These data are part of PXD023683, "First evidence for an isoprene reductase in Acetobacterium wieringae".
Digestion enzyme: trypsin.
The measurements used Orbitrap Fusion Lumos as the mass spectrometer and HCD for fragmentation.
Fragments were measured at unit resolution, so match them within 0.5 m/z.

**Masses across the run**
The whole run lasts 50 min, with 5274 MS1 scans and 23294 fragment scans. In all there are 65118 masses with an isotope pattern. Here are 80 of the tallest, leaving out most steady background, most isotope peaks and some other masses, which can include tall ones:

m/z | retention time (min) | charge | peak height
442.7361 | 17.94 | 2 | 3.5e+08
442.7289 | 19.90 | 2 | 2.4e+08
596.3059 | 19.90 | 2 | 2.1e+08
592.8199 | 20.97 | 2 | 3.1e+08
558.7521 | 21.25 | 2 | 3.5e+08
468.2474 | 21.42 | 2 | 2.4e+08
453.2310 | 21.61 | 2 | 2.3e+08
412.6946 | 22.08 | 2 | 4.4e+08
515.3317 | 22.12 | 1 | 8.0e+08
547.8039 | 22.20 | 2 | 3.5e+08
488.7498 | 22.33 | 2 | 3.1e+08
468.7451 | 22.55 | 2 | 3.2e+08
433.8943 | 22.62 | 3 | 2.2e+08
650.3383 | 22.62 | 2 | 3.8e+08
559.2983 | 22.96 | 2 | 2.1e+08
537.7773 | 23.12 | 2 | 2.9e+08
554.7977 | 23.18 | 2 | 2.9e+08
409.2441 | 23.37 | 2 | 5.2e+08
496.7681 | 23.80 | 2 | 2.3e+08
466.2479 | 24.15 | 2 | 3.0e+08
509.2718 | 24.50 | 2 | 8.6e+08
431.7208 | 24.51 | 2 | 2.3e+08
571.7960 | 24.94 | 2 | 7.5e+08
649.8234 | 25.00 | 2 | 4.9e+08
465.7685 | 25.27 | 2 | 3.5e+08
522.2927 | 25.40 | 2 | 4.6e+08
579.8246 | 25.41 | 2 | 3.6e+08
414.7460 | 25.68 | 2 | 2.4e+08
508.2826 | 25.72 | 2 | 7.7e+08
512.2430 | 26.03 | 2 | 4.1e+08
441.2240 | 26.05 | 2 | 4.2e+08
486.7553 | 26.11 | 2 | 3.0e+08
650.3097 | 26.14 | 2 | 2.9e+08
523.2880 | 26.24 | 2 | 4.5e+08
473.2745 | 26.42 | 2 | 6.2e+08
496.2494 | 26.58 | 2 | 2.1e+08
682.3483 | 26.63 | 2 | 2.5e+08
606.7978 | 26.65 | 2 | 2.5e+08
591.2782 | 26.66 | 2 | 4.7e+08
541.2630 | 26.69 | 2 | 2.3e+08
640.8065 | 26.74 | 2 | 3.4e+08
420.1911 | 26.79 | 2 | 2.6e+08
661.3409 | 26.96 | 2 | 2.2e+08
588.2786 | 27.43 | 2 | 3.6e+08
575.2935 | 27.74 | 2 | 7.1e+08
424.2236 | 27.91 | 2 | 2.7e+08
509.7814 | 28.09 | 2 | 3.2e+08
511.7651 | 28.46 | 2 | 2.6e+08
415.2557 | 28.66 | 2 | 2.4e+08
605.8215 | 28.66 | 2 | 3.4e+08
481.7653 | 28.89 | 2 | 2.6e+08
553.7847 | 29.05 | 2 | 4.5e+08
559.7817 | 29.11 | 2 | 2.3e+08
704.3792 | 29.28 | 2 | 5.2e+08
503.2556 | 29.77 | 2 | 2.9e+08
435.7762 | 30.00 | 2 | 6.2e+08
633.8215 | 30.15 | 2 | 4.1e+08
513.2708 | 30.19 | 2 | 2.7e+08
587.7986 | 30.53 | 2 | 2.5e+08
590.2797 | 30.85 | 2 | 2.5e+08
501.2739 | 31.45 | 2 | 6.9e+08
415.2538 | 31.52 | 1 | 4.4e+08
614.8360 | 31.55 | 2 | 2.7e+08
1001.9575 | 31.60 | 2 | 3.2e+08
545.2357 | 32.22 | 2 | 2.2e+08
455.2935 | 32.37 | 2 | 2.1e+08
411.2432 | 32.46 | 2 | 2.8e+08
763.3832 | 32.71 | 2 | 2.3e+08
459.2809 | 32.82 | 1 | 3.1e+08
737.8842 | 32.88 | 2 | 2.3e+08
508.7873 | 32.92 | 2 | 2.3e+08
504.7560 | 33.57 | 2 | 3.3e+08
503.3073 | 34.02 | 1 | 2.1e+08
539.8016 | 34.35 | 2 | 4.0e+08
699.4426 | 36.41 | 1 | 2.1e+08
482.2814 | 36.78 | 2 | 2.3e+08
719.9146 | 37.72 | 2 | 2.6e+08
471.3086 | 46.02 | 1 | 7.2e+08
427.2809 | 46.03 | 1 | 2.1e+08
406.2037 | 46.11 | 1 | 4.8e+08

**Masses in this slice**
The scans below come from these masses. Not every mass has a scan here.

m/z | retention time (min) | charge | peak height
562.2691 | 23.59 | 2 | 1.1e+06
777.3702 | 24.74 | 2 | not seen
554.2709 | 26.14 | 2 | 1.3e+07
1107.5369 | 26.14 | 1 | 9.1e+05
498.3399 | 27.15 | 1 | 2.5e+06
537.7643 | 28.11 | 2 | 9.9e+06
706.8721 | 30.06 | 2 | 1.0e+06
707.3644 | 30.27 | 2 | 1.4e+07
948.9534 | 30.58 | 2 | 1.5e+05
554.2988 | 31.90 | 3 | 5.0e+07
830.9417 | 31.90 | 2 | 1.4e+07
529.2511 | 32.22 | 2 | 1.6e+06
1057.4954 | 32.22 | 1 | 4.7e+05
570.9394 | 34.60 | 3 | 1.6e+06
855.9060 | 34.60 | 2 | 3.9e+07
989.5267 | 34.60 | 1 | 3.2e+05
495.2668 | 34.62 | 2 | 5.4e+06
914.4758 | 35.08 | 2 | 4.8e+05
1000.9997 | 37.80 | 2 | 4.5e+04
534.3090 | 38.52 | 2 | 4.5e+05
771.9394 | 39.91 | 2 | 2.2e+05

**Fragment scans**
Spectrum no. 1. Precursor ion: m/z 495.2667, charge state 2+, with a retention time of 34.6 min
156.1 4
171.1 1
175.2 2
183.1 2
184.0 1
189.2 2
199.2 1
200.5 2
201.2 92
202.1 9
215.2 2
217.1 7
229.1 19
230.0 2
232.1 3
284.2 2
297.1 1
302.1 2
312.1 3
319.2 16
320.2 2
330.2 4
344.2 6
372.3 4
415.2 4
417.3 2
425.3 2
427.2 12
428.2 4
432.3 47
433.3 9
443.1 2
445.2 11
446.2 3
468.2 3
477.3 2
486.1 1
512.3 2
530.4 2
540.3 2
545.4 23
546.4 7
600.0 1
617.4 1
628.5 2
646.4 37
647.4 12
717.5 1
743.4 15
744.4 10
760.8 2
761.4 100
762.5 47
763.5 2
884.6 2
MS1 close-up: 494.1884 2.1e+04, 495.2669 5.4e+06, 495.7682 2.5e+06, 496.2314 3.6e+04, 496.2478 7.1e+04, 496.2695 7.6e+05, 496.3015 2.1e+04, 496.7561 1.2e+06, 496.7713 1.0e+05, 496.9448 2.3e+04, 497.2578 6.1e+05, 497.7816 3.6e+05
Candidate: DIDTILSGR
Probability correct: 99%
Marked peaks: y1 = 175.2; a2 = 201.2; y2-NH3 = 215.2; b2 = 229.1; y2 = 232.1; y3-NH3 = 302.1; y3 = 319.2; b3 = 344.2; y7-H2O²⁺ = 372.3; y4-NH3 = 415.2; b4-H2O = 427.2; y4 = 432.3; y4 iso1 = 433.3; b4 = 445.2; b4 iso1 = 446.2; y5 = 545.4; y5 iso1 = 546.4; y6-H2O = 628.5; y6 = 646.4; y6 iso1 = 647.4; y7-H2O = 743.4; y7 = 761.4; y7 iso1 = 762.5

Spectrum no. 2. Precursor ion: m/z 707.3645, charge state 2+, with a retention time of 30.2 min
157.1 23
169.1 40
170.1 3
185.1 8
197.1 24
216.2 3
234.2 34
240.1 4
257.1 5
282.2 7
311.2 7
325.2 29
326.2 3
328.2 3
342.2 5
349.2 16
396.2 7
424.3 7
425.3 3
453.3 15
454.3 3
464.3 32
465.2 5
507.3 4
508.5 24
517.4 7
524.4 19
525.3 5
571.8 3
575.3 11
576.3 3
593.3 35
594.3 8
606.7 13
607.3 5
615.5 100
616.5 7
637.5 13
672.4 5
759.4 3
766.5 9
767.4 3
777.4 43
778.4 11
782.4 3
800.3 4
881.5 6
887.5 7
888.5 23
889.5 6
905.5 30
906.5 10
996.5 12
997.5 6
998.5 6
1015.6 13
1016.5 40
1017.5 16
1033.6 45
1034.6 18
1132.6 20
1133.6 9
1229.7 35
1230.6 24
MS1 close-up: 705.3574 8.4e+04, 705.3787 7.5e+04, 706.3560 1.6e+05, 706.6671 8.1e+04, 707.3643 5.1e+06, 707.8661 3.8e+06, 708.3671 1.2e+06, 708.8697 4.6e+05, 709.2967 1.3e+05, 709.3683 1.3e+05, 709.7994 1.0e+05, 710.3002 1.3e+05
Candidate: ALPVQQAIEN[Deamidated]DSK
Probability correct: 99%
Marked peaks: a2 = 157.1; b2 = 185.1; y2-H2O = 216.2; y2 = 234.2; b3 = 282.2; y3 = 349.2; y8²⁺ = 453.3; y4 = 464.3; y4 iso1 = 465.2; y9-H2O²⁺ = 508.5; y9²⁺ = 517.4; y5-H2O = 575.3; y5 = 593.3; y5 iso1 = 594.3; y11²⁺ = 615.5; b6 = 637.5; y7-H2O = 759.4; y7 = 777.4; y7 iso1 = 778.4; y8-H2O = 887.5; y8-NH3 = 888.5; y8-NH3 iso1 = 889.5; y8 = 905.5; y8 iso1 = 906.5; y9-H2O = 1015.6; y9-NH3 = 1016.5; y9-NH3 iso1 = 1017.5; y9 = 1033.6; y9 iso1 = 1034.6; y10 = 1132.6; y10 iso1 = 1133.6; y11 = 1229.7; y11 iso1 = 1230.6

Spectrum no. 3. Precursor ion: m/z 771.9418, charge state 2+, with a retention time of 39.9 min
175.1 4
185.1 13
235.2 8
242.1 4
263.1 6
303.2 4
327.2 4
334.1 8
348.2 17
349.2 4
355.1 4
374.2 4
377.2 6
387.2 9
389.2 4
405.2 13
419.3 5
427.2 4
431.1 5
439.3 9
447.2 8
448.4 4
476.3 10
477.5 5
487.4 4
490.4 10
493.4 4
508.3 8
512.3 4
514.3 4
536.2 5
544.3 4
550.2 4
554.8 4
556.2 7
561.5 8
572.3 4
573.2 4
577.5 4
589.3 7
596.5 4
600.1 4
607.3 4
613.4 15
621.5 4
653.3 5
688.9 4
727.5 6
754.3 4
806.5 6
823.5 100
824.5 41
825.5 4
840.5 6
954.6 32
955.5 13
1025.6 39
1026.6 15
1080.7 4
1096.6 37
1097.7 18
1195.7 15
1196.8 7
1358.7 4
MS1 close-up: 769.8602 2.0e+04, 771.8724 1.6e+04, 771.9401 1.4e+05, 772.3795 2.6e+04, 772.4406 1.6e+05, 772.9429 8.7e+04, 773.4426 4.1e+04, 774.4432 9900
Candidate: IAYVAAMPIPEVIR
Probability correct: 99%
Marked peaks: y1 = 175.1; b2 = 185.1; b3 = 348.2; y3 = 387.2; a4 = 419.3; b4 = 447.2; a5 = 490.4; a6 = 561.5; b6-NH3 = 572.3; b6 = 589.3; y5 = 613.4; y7-NH3 = 806.5; y7 = 823.5; y7 iso1 = 824.5; y8 = 954.6; y8 iso1 = 955.5; y9 = 1025.6; y9 iso1 = 1026.6; y10 = 1096.6; y10 iso1 = 1097.7; y11 = 1195.7; y11 iso1 = 1196.8; y12 = 1358.7

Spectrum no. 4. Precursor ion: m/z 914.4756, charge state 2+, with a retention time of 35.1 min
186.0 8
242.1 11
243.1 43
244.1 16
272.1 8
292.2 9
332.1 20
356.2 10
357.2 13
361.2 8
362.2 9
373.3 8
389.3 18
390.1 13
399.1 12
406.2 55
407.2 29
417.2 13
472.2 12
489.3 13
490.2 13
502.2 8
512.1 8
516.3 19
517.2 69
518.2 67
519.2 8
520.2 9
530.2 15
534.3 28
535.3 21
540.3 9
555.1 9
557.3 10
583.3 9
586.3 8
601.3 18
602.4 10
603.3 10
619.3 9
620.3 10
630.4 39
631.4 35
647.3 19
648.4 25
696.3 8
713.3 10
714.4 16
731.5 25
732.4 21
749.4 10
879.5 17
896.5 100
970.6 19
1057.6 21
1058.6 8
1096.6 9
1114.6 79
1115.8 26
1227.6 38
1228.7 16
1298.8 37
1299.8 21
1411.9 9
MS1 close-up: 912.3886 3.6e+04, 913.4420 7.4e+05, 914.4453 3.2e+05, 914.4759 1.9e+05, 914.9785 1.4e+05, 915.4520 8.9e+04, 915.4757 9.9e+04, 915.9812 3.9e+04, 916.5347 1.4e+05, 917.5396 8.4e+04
Candidate: EDTALALGSGGEAVLATPR
Probability correct: 99%
Marked peaks: y2 = 272.1; y3 = 373.3; a4 = 389.3; b4-H2O = 399.1; b4 = 417.2; a5 = 502.2; b5 = 530.2; y5 = 557.3; b6-H2O = 583.3; b6 = 601.3; b7-H2O = 696.3; b7 = 714.4; y9-NH3 = 896.5; y10 = 970.6; y11 = 1057.6; y11 iso1 = 1058.6; y12-H2O = 1096.6; y12 = 1114.6; y12 iso1 = 1115.8; y13 = 1227.6; y13 iso1 = 1228.7; y14 = 1298.8; y14 iso1 = 1299.8; y15 = 1411.9

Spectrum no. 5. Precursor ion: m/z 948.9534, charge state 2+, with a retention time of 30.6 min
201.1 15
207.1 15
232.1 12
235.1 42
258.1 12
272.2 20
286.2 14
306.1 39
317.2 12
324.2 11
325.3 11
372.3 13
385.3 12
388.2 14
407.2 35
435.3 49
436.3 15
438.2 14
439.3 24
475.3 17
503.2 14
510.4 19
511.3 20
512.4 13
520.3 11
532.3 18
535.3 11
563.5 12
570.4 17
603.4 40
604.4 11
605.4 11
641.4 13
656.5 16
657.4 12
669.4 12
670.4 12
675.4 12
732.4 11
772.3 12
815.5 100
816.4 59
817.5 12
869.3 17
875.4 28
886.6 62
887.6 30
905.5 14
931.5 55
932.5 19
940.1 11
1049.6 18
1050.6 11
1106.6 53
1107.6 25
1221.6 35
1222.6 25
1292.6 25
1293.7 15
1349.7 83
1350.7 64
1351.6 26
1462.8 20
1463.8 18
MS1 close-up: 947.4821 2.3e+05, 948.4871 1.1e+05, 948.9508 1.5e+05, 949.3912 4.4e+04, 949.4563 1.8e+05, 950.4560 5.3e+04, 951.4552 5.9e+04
Candidate: YAAEIGADGYAPDAGSAAVK
Probability correct: 99%
Marked peaks: a2 = 207.1; b2 = 235.1; b3 = 306.1; y3 = 317.2; y4 = 388.2; a4 = 407.2; b4 = 435.3; b4 iso1 = 436.3; y5 = 475.3; a5 = 520.3; y6 = 532.3; y7 = 603.4; y7 iso1 = 604.4; b6 = 605.4; y15²⁺ = 675.4; y9 = 815.5; y9 iso1 = 816.4; y10 = 886.6; y10 iso1 = 887.6; p-H2O²⁺ = 940.1; y11 = 1049.6; y11 iso1 = 1050.6; y12 = 1106.6; y12 iso1 = 1107.6; y13 = 1221.6; y13 iso1 = 1222.6; y14 = 1292.6; y14 iso1 = 1293.7; y15 = 1349.7; y15 iso1 = 1350.7; y16 = 1462.8; y16 iso1 = 1463.8

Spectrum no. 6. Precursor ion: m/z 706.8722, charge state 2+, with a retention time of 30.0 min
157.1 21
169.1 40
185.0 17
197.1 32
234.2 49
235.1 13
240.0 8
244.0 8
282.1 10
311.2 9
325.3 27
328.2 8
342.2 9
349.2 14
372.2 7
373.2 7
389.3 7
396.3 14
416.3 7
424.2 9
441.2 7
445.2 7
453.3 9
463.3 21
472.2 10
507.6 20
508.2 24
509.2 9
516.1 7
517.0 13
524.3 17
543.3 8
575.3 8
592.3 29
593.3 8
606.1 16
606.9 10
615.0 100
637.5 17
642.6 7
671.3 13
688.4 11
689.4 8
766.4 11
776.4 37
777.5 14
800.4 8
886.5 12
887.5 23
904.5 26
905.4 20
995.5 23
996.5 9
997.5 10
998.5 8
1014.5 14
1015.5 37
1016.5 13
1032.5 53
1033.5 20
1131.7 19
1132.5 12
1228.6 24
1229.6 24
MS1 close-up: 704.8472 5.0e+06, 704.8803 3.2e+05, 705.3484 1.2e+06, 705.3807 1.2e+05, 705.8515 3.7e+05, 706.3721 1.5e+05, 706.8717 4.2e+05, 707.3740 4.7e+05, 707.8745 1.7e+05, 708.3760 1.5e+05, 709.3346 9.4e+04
Compared with scan 2, the neutral mass is about 0.98 Da lighter. Shared peaks include scan 2's b2, b3, b6, y2, y3 and y9²⁺.
Candidate: ALPVQQAIENDSK
Probability correct: 99%
Marked peaks: a2 = 157.1; b2 = 185.0; y2 = 234.2; b3 = 282.1; y3 = 349.2; y4-H2O = 445.2; y4 = 463.3; y9²⁺ = 517.0; y5-NH3 = 575.3; y5 = 592.3; y5 iso1 = 593.3; y11²⁺ = 615.0; b6 = 637.5; y12²⁺ = 671.3; y6-NH3 = 688.4; y7 = 776.4; y7 iso1 = 777.5; y8-H2O = 886.5; y8-NH3 = 887.5; y8 = 904.5; y9-H2O = 1014.5; y9-NH3 = 1015.5; y9-NH3 iso1 = 1016.5; y9 = 1032.5; y9 iso1 = 1033.5; y10 = 1131.7; y10 iso1 = 1132.5; y11 = 1228.6

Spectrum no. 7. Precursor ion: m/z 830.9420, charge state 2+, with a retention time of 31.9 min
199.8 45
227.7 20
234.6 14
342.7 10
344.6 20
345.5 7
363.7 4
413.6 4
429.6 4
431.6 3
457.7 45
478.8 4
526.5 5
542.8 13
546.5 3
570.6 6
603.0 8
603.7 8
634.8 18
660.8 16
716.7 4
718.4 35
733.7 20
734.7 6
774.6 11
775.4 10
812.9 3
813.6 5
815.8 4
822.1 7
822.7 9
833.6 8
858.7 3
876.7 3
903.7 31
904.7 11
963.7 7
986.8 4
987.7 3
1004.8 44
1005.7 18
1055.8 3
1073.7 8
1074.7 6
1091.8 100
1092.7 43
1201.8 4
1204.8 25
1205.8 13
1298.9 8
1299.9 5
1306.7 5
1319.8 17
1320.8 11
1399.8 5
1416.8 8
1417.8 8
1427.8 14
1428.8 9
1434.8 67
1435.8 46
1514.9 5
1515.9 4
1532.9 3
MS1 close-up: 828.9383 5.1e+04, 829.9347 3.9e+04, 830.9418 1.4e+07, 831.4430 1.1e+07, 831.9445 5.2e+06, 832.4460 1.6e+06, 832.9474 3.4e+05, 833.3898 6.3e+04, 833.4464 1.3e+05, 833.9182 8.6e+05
Candidate: LIDDLSTAVVRDESK
Probability correct: 99%
Marked peaks: y2 = 234.6; b3 = 342.7; a4 = 429.6; y10²⁺ = 546.5; b5 = 570.6; y11²⁺ = 603.0; y12²⁺ = 660.8; y6-NH3 = 716.7; y6 = 733.7; y6 iso1 = 734.7; y14²⁺ = 774.6; y7-NH3 = 815.8; p-H2O²⁺ = 822.1; y8 = 903.7; y8 iso1 = 904.7; y9-H2O = 986.8; y9 = 1004.8; y9 iso1 = 1005.7; y10-H2O = 1073.7; y10 = 1091.8; y10 iso1 = 1092.7; y11 = 1204.8; y11 iso1 = 1205.8; b12 = 1298.9; b12 iso1 = 1299.9; y12 = 1319.8; y12 iso1 = 1320.8; a13 = 1399.8; y13-H2O = 1416.8; b13 = 1427.8; b13 iso1 = 1428.8; y13 = 1434.8; y13 iso1 = 1435.8; b14 = 1514.9; b14 iso1 = 1515.9

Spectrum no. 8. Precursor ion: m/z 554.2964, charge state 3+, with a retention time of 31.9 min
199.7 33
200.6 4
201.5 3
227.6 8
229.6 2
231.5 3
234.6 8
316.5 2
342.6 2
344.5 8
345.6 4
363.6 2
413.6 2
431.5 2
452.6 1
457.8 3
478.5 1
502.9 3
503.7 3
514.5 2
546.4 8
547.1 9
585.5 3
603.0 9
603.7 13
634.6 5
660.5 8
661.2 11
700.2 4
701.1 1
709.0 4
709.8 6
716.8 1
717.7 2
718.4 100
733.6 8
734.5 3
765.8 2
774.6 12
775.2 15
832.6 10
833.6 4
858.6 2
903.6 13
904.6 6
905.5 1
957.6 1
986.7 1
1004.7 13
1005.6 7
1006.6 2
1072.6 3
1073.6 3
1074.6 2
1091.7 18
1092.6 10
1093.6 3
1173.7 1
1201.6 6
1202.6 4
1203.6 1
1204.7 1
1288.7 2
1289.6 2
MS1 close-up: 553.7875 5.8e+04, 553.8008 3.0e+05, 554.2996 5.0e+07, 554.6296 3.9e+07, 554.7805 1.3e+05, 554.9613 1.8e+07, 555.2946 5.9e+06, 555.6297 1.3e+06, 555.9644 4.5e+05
The same neutral mass as scan 7, in a different charge state and at about the same time. Shared peaks include that scan's y6, y8, y9, y10, y10²⁺, y11²⁺, y12²⁺ and y14²⁺.
Candidate: LIDDLSTAVVRDESK
Probability correct: 99%
Marked peaks: y9²⁺ = 502.9; y10²⁺ = 546.4; y11²⁺ = 603.0; y5 = 634.6; y12²⁺ = 660.5; y13-H2O²⁺ = 709.0; y6 = 733.6; y6 iso1 = 734.5; y14²⁺ = 774.6; y7 = 832.6; y7 iso1 = 833.6; y8 = 903.6; y8 iso1 = 904.6; y9 = 1004.7; y9 iso1 = 1005.6; y10 = 1091.7; y10 iso1 = 1092.6

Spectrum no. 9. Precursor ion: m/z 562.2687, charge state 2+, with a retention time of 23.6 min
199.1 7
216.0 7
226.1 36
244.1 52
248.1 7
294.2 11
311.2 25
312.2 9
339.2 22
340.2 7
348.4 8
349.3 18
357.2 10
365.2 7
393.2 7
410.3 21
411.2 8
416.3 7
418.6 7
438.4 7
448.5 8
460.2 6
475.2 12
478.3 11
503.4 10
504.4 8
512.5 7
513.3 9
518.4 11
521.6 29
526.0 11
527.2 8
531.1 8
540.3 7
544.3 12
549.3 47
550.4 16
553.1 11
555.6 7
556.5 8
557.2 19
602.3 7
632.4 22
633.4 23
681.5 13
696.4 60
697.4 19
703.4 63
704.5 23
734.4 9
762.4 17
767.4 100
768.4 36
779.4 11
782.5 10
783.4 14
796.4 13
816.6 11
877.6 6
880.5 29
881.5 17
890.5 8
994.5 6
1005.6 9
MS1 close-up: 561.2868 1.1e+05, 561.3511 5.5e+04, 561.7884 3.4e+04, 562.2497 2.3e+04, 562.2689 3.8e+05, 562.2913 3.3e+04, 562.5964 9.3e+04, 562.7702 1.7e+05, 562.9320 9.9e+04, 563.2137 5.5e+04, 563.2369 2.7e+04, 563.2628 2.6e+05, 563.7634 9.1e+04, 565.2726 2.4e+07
Candidate: ENIAM[Oxidation]AETTK
Probability correct: 99%
Marked peaks: a2 = 216.0; b2-H2O = 226.1; b2 = 244.1; y2 = 248.1; b3-H2O = 339.2; y3 = 349.3; b3 = 357.2; b4-H2O = 410.3; y4-H2O = 460.2; y4 = 478.3; y5 = 549.3; y5 iso1 = 550.4; b5-H2O = 557.2; y6 = 696.4; y6 iso1 = 697.4; y7 = 767.4; y7 iso1 = 768.4; y8 = 880.5; y8 iso1 = 881.5; y9 = 994.5

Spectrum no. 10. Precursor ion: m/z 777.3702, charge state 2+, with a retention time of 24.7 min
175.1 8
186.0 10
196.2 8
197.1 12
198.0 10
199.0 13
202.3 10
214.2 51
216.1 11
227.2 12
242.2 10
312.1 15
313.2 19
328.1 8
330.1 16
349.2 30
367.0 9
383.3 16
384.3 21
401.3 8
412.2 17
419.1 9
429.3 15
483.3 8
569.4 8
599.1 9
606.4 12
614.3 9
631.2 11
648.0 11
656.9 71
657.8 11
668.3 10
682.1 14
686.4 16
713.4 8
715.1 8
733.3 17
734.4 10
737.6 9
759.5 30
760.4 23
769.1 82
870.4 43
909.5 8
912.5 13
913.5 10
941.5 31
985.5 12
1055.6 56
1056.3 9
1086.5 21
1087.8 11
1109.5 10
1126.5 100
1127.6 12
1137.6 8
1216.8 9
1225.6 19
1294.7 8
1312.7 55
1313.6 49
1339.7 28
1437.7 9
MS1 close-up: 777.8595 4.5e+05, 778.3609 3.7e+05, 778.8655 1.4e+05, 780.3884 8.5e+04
Candidate: QIPETSSEYDKEK
Probability correct: 40%
Marked peaks: a2 = 214.2; b2 = 242.2; b5 = 569.4; y11²⁺ = 656.9; y5 = 682.1; y12²⁺ = 713.4; y8 = 985.5; y9 = 1086.5; y11-H2O = 1294.7; y11 = 1312.7; y11 iso1 = 1313.6

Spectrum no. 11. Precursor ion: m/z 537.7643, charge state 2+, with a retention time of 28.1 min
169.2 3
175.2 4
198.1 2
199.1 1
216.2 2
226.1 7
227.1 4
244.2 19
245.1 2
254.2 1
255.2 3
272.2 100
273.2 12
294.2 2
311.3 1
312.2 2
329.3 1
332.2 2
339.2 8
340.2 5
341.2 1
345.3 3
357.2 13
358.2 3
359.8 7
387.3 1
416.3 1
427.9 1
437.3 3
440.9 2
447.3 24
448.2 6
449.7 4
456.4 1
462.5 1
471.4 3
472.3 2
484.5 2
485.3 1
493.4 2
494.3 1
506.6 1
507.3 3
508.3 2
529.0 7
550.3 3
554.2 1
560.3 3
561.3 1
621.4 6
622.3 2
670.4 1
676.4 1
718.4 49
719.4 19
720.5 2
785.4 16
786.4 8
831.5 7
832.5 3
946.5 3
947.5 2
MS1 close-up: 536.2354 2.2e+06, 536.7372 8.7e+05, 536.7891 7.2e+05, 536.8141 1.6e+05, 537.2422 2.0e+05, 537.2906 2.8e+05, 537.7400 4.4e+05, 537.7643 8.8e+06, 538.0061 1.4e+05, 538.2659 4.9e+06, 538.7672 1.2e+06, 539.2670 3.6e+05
Candidate: QDLPAYDPR
Probability correct: 99%
Marked peaks: y1 = 175.2; a2 = 216.2; b2-H2O = 226.1; b2 = 244.2; y2-NH3 = 255.2; y2 = 272.2; b3-H2O = 339.2; b3 = 357.2; b3 iso1 = 358.2; y6²⁺ = 359.8; b4-NH3 = 437.3; b5-H2O = 507.3; p-H2O²⁺ = 529.0; y4 = 550.3; y5 = 621.4; y5 iso1 = 622.3; y6 = 718.4; y6 iso1 = 719.4; b7-H2O = 785.4; y7 = 831.5; y7 iso1 = 832.5; y8 = 946.5; y8 iso1 = 947.5

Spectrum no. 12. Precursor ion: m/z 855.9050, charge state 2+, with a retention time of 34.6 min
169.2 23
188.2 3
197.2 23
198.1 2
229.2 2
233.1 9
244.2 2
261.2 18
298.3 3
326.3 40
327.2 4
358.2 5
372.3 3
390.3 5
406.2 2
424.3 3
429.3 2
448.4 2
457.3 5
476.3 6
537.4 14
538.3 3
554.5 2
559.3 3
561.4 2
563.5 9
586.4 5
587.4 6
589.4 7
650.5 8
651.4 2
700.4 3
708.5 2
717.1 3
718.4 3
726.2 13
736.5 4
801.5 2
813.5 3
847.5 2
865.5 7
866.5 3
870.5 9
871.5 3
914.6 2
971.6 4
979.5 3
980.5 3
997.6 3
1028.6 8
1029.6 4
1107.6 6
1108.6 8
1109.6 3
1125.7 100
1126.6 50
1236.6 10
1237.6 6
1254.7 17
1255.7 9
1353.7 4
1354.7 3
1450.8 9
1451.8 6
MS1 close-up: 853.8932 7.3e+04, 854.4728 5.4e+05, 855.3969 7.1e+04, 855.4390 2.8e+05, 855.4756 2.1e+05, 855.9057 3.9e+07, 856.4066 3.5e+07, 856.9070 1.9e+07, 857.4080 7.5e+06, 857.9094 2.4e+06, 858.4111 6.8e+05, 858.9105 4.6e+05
Candidate: MEPVEPGTGYIFENK
Probability correct: 99%
Marked peaks: a2 = 233.1; y2-NH3 = 244.2; b2 or y2 = 261.2; b3 = 358.2; y3-H2O = 372.3; y3 = 390.3; a4 = 429.3; b4 = 457.3; y4 = 537.4; y4 iso1 = 538.3; y10²⁺ = 563.5; b5 = 586.4; y5 = 650.5; y5 iso1 = 651.4; y13²⁺ = 726.2; y6 = 813.5; y7 = 870.5; y7 iso1 = 871.5; y8 = 971.6; y9 = 1028.6; y9 iso1 = 1029.6; y10-H2O = 1107.6; y10-NH3 = 1108.6; y10-NH3 iso1 = 1109.6; y10 = 1125.7; y10 iso1 = 1126.6; y11-H2O = 1236.6; y11 = 1254.7; y11 iso1 = 1255.7; y12 = 1353.7; y12 iso1 = 1354.7; y13 or b13 = 1450.8

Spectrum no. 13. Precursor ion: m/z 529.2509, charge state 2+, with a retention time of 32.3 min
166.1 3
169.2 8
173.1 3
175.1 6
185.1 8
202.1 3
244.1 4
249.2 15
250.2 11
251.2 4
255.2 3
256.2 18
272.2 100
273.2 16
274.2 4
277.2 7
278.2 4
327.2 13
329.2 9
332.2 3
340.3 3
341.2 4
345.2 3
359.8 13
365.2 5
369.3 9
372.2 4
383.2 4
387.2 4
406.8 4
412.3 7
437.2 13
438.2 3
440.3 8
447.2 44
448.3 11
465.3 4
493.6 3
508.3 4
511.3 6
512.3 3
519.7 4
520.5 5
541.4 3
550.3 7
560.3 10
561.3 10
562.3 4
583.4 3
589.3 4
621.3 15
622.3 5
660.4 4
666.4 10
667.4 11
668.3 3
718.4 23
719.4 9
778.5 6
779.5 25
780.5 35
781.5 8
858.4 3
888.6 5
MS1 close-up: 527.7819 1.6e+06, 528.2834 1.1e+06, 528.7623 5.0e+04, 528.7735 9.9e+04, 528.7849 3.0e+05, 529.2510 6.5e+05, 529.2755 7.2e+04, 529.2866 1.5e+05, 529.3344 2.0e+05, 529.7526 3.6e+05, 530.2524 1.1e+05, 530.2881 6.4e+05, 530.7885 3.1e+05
Against scan 11, the neutral mass is about 17.03 Da lighter. The peaks in common include that scan's y1, y2, y4, y5, y6 and y6²⁺. Moved by the same mass: that scan's b3 to 340.3.
Candidate: [Gln->pyro-Glu]-QDLPAYDPR
Probability correct: 99%
Marked peaks: y1 = 175.1; y2-NH3 = 255.2; y2 = 272.2; b3 = 340.3; y6²⁺ = 359.8; y3-H2O = 369.3; y3 = 387.2; b4 = 437.2; b4 iso1 = 438.2; b5 = 508.3; y4 = 550.3; y5 = 621.3; y5 iso1 = 622.3; y6 = 718.4; y6 iso1 = 719.4

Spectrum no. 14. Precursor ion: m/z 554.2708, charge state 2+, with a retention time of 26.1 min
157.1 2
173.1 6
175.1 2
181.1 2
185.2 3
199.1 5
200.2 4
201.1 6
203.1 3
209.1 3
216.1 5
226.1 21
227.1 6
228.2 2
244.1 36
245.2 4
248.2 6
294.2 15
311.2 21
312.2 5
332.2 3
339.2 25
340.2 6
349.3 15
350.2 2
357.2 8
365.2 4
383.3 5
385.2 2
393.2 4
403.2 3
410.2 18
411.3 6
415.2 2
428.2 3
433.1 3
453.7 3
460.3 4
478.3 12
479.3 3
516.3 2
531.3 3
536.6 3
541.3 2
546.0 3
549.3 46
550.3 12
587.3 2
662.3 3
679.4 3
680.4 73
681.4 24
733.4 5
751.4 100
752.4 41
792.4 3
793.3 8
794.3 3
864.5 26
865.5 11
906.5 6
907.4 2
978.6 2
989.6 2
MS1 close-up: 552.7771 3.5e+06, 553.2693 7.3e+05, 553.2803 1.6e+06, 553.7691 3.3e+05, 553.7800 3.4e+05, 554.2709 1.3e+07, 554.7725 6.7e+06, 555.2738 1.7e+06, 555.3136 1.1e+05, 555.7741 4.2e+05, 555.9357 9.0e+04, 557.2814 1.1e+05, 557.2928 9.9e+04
Compared with scan 9, the neutral mass is about 16.00 Da lighter. Recurring here: that scan's b2, b3, y2, y3, y4 and y5. Shifted by that mass: that scan's y6 to 680.4, y7 to 751.4, y8 to 864.5, y9 to 978.6.
Candidate: ENIAMAETTK
Probability correct: 99%
Marked peaks: a2 = 216.1; b2-H2O = 226.1; b2 = 244.1; y2 = 248.2; b3-H2O = 339.2; y3 = 349.3; y3 iso1 = 350.2; b3 = 357.2; b4-H2O = 410.2; b4 = 428.2; y4-H2O = 460.3; y4 = 478.3; y4 iso1 = 479.3; b5-H2O = 541.3; y5 = 549.3; y5 iso1 = 550.3; y6-H2O = 662.3; y6 = 680.4; y6 iso1 = 681.4; y7-H2O = 733.4; y7 = 751.4; y7 iso1 = 752.4; y8 = 864.5; y8 iso1 = 865.5; y9 = 978.6

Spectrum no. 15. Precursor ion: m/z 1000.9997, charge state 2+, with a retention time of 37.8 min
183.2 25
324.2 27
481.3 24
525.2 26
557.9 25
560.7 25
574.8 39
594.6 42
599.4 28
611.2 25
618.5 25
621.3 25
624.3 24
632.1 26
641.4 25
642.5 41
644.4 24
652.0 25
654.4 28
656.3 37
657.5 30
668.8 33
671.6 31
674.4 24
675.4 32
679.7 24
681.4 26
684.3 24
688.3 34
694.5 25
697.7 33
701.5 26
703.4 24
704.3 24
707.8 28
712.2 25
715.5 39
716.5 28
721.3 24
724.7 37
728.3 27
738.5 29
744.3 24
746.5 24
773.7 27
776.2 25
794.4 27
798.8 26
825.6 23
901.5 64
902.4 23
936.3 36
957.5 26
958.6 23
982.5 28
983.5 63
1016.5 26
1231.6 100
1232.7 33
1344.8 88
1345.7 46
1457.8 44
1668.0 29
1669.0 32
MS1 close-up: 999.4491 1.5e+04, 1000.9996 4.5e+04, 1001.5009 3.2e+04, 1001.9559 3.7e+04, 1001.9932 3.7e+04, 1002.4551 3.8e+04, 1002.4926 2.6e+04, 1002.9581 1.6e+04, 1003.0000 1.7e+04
Candidate: AMMPIILSQDGENAIGNAR
Probability correct: 90%
Marked peaks: y7 = 715.5; y16-H2O²⁺ = 825.6; y9 = 901.5; y9 iso1 = 902.4; y10 = 1016.5; y12 = 1231.6; y12 iso1 = 1232.7; y13 = 1344.8; y13 iso1 = 1345.7; y14 = 1457.8; y16 = 1668.0; y16 iso1 = 1669.0

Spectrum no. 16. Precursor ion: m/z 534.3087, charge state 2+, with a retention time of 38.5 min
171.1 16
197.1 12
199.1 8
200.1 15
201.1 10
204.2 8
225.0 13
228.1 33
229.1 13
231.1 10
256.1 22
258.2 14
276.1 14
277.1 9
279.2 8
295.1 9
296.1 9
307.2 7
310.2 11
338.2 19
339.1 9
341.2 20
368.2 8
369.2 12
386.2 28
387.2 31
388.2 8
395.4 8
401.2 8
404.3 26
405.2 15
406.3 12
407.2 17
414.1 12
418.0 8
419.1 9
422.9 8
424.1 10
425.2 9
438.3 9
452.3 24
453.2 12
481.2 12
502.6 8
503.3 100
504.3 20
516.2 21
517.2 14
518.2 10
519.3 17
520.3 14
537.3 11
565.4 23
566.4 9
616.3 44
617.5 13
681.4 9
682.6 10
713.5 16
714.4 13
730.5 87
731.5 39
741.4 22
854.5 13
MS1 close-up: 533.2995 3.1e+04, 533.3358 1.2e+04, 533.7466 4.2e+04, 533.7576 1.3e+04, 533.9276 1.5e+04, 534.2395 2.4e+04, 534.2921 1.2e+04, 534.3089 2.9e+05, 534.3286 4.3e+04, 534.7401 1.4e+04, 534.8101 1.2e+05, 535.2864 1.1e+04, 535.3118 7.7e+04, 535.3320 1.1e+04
Candidate: [Gln->pyro-Glu]-QLINIVQEK
Probability correct: 99%
Marked peaks: a2 = 197.1; b2 = 225.0; y2-H2O = 258.2; y2 = 276.1; a3 = 310.2; b3 = 338.2; y3-H2O = 386.2; y3 = 404.3; b4 = 452.3; y4 = 503.3; y4 iso1 = 504.3; b5 = 565.4; b5 iso1 = 566.4; y5 = 616.3; y5 iso1 = 617.5; y6 = 730.5; y6 iso1 = 731.5

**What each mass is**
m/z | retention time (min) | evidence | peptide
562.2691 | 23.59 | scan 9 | ENIAM[Oxidation]AETTK
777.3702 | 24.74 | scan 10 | QIPETSSEYDKEK (only a guess)
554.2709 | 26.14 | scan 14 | ENIAMAETTK
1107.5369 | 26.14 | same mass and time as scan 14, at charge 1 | ENIAMAETTK
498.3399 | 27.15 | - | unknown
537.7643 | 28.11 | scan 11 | QDLPAYDPR
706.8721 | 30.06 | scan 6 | ALPVQQAIENDSK
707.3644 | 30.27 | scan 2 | ALPVQQAIEN[Deamidated]DSK
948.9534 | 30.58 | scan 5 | YAAEIGADGYAPDAGSAAVK
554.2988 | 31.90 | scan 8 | LIDDLSTAVVRDESK
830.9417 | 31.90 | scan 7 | LIDDLSTAVVRDESK
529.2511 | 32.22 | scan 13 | [Gln->pyro-Glu]-QDLPAYDPR
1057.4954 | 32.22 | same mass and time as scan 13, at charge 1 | [Gln->pyro-Glu]-QDLPAYDPR
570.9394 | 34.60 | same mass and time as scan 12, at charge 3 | MEPVEPGTGYIFENK
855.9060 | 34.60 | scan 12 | MEPVEPGTGYIFENK
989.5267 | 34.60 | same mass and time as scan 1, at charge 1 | DIDTILSGR
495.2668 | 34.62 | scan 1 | DIDTILSGR
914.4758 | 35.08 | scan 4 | EDTALALGSGGEAVLATPR
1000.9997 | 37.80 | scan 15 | AMMPIILSQDGENAIGNAR
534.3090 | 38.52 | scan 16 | [Gln->pyro-Glu]-QLINIVQEK
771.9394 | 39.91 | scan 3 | IAYVAAMPIPEVIR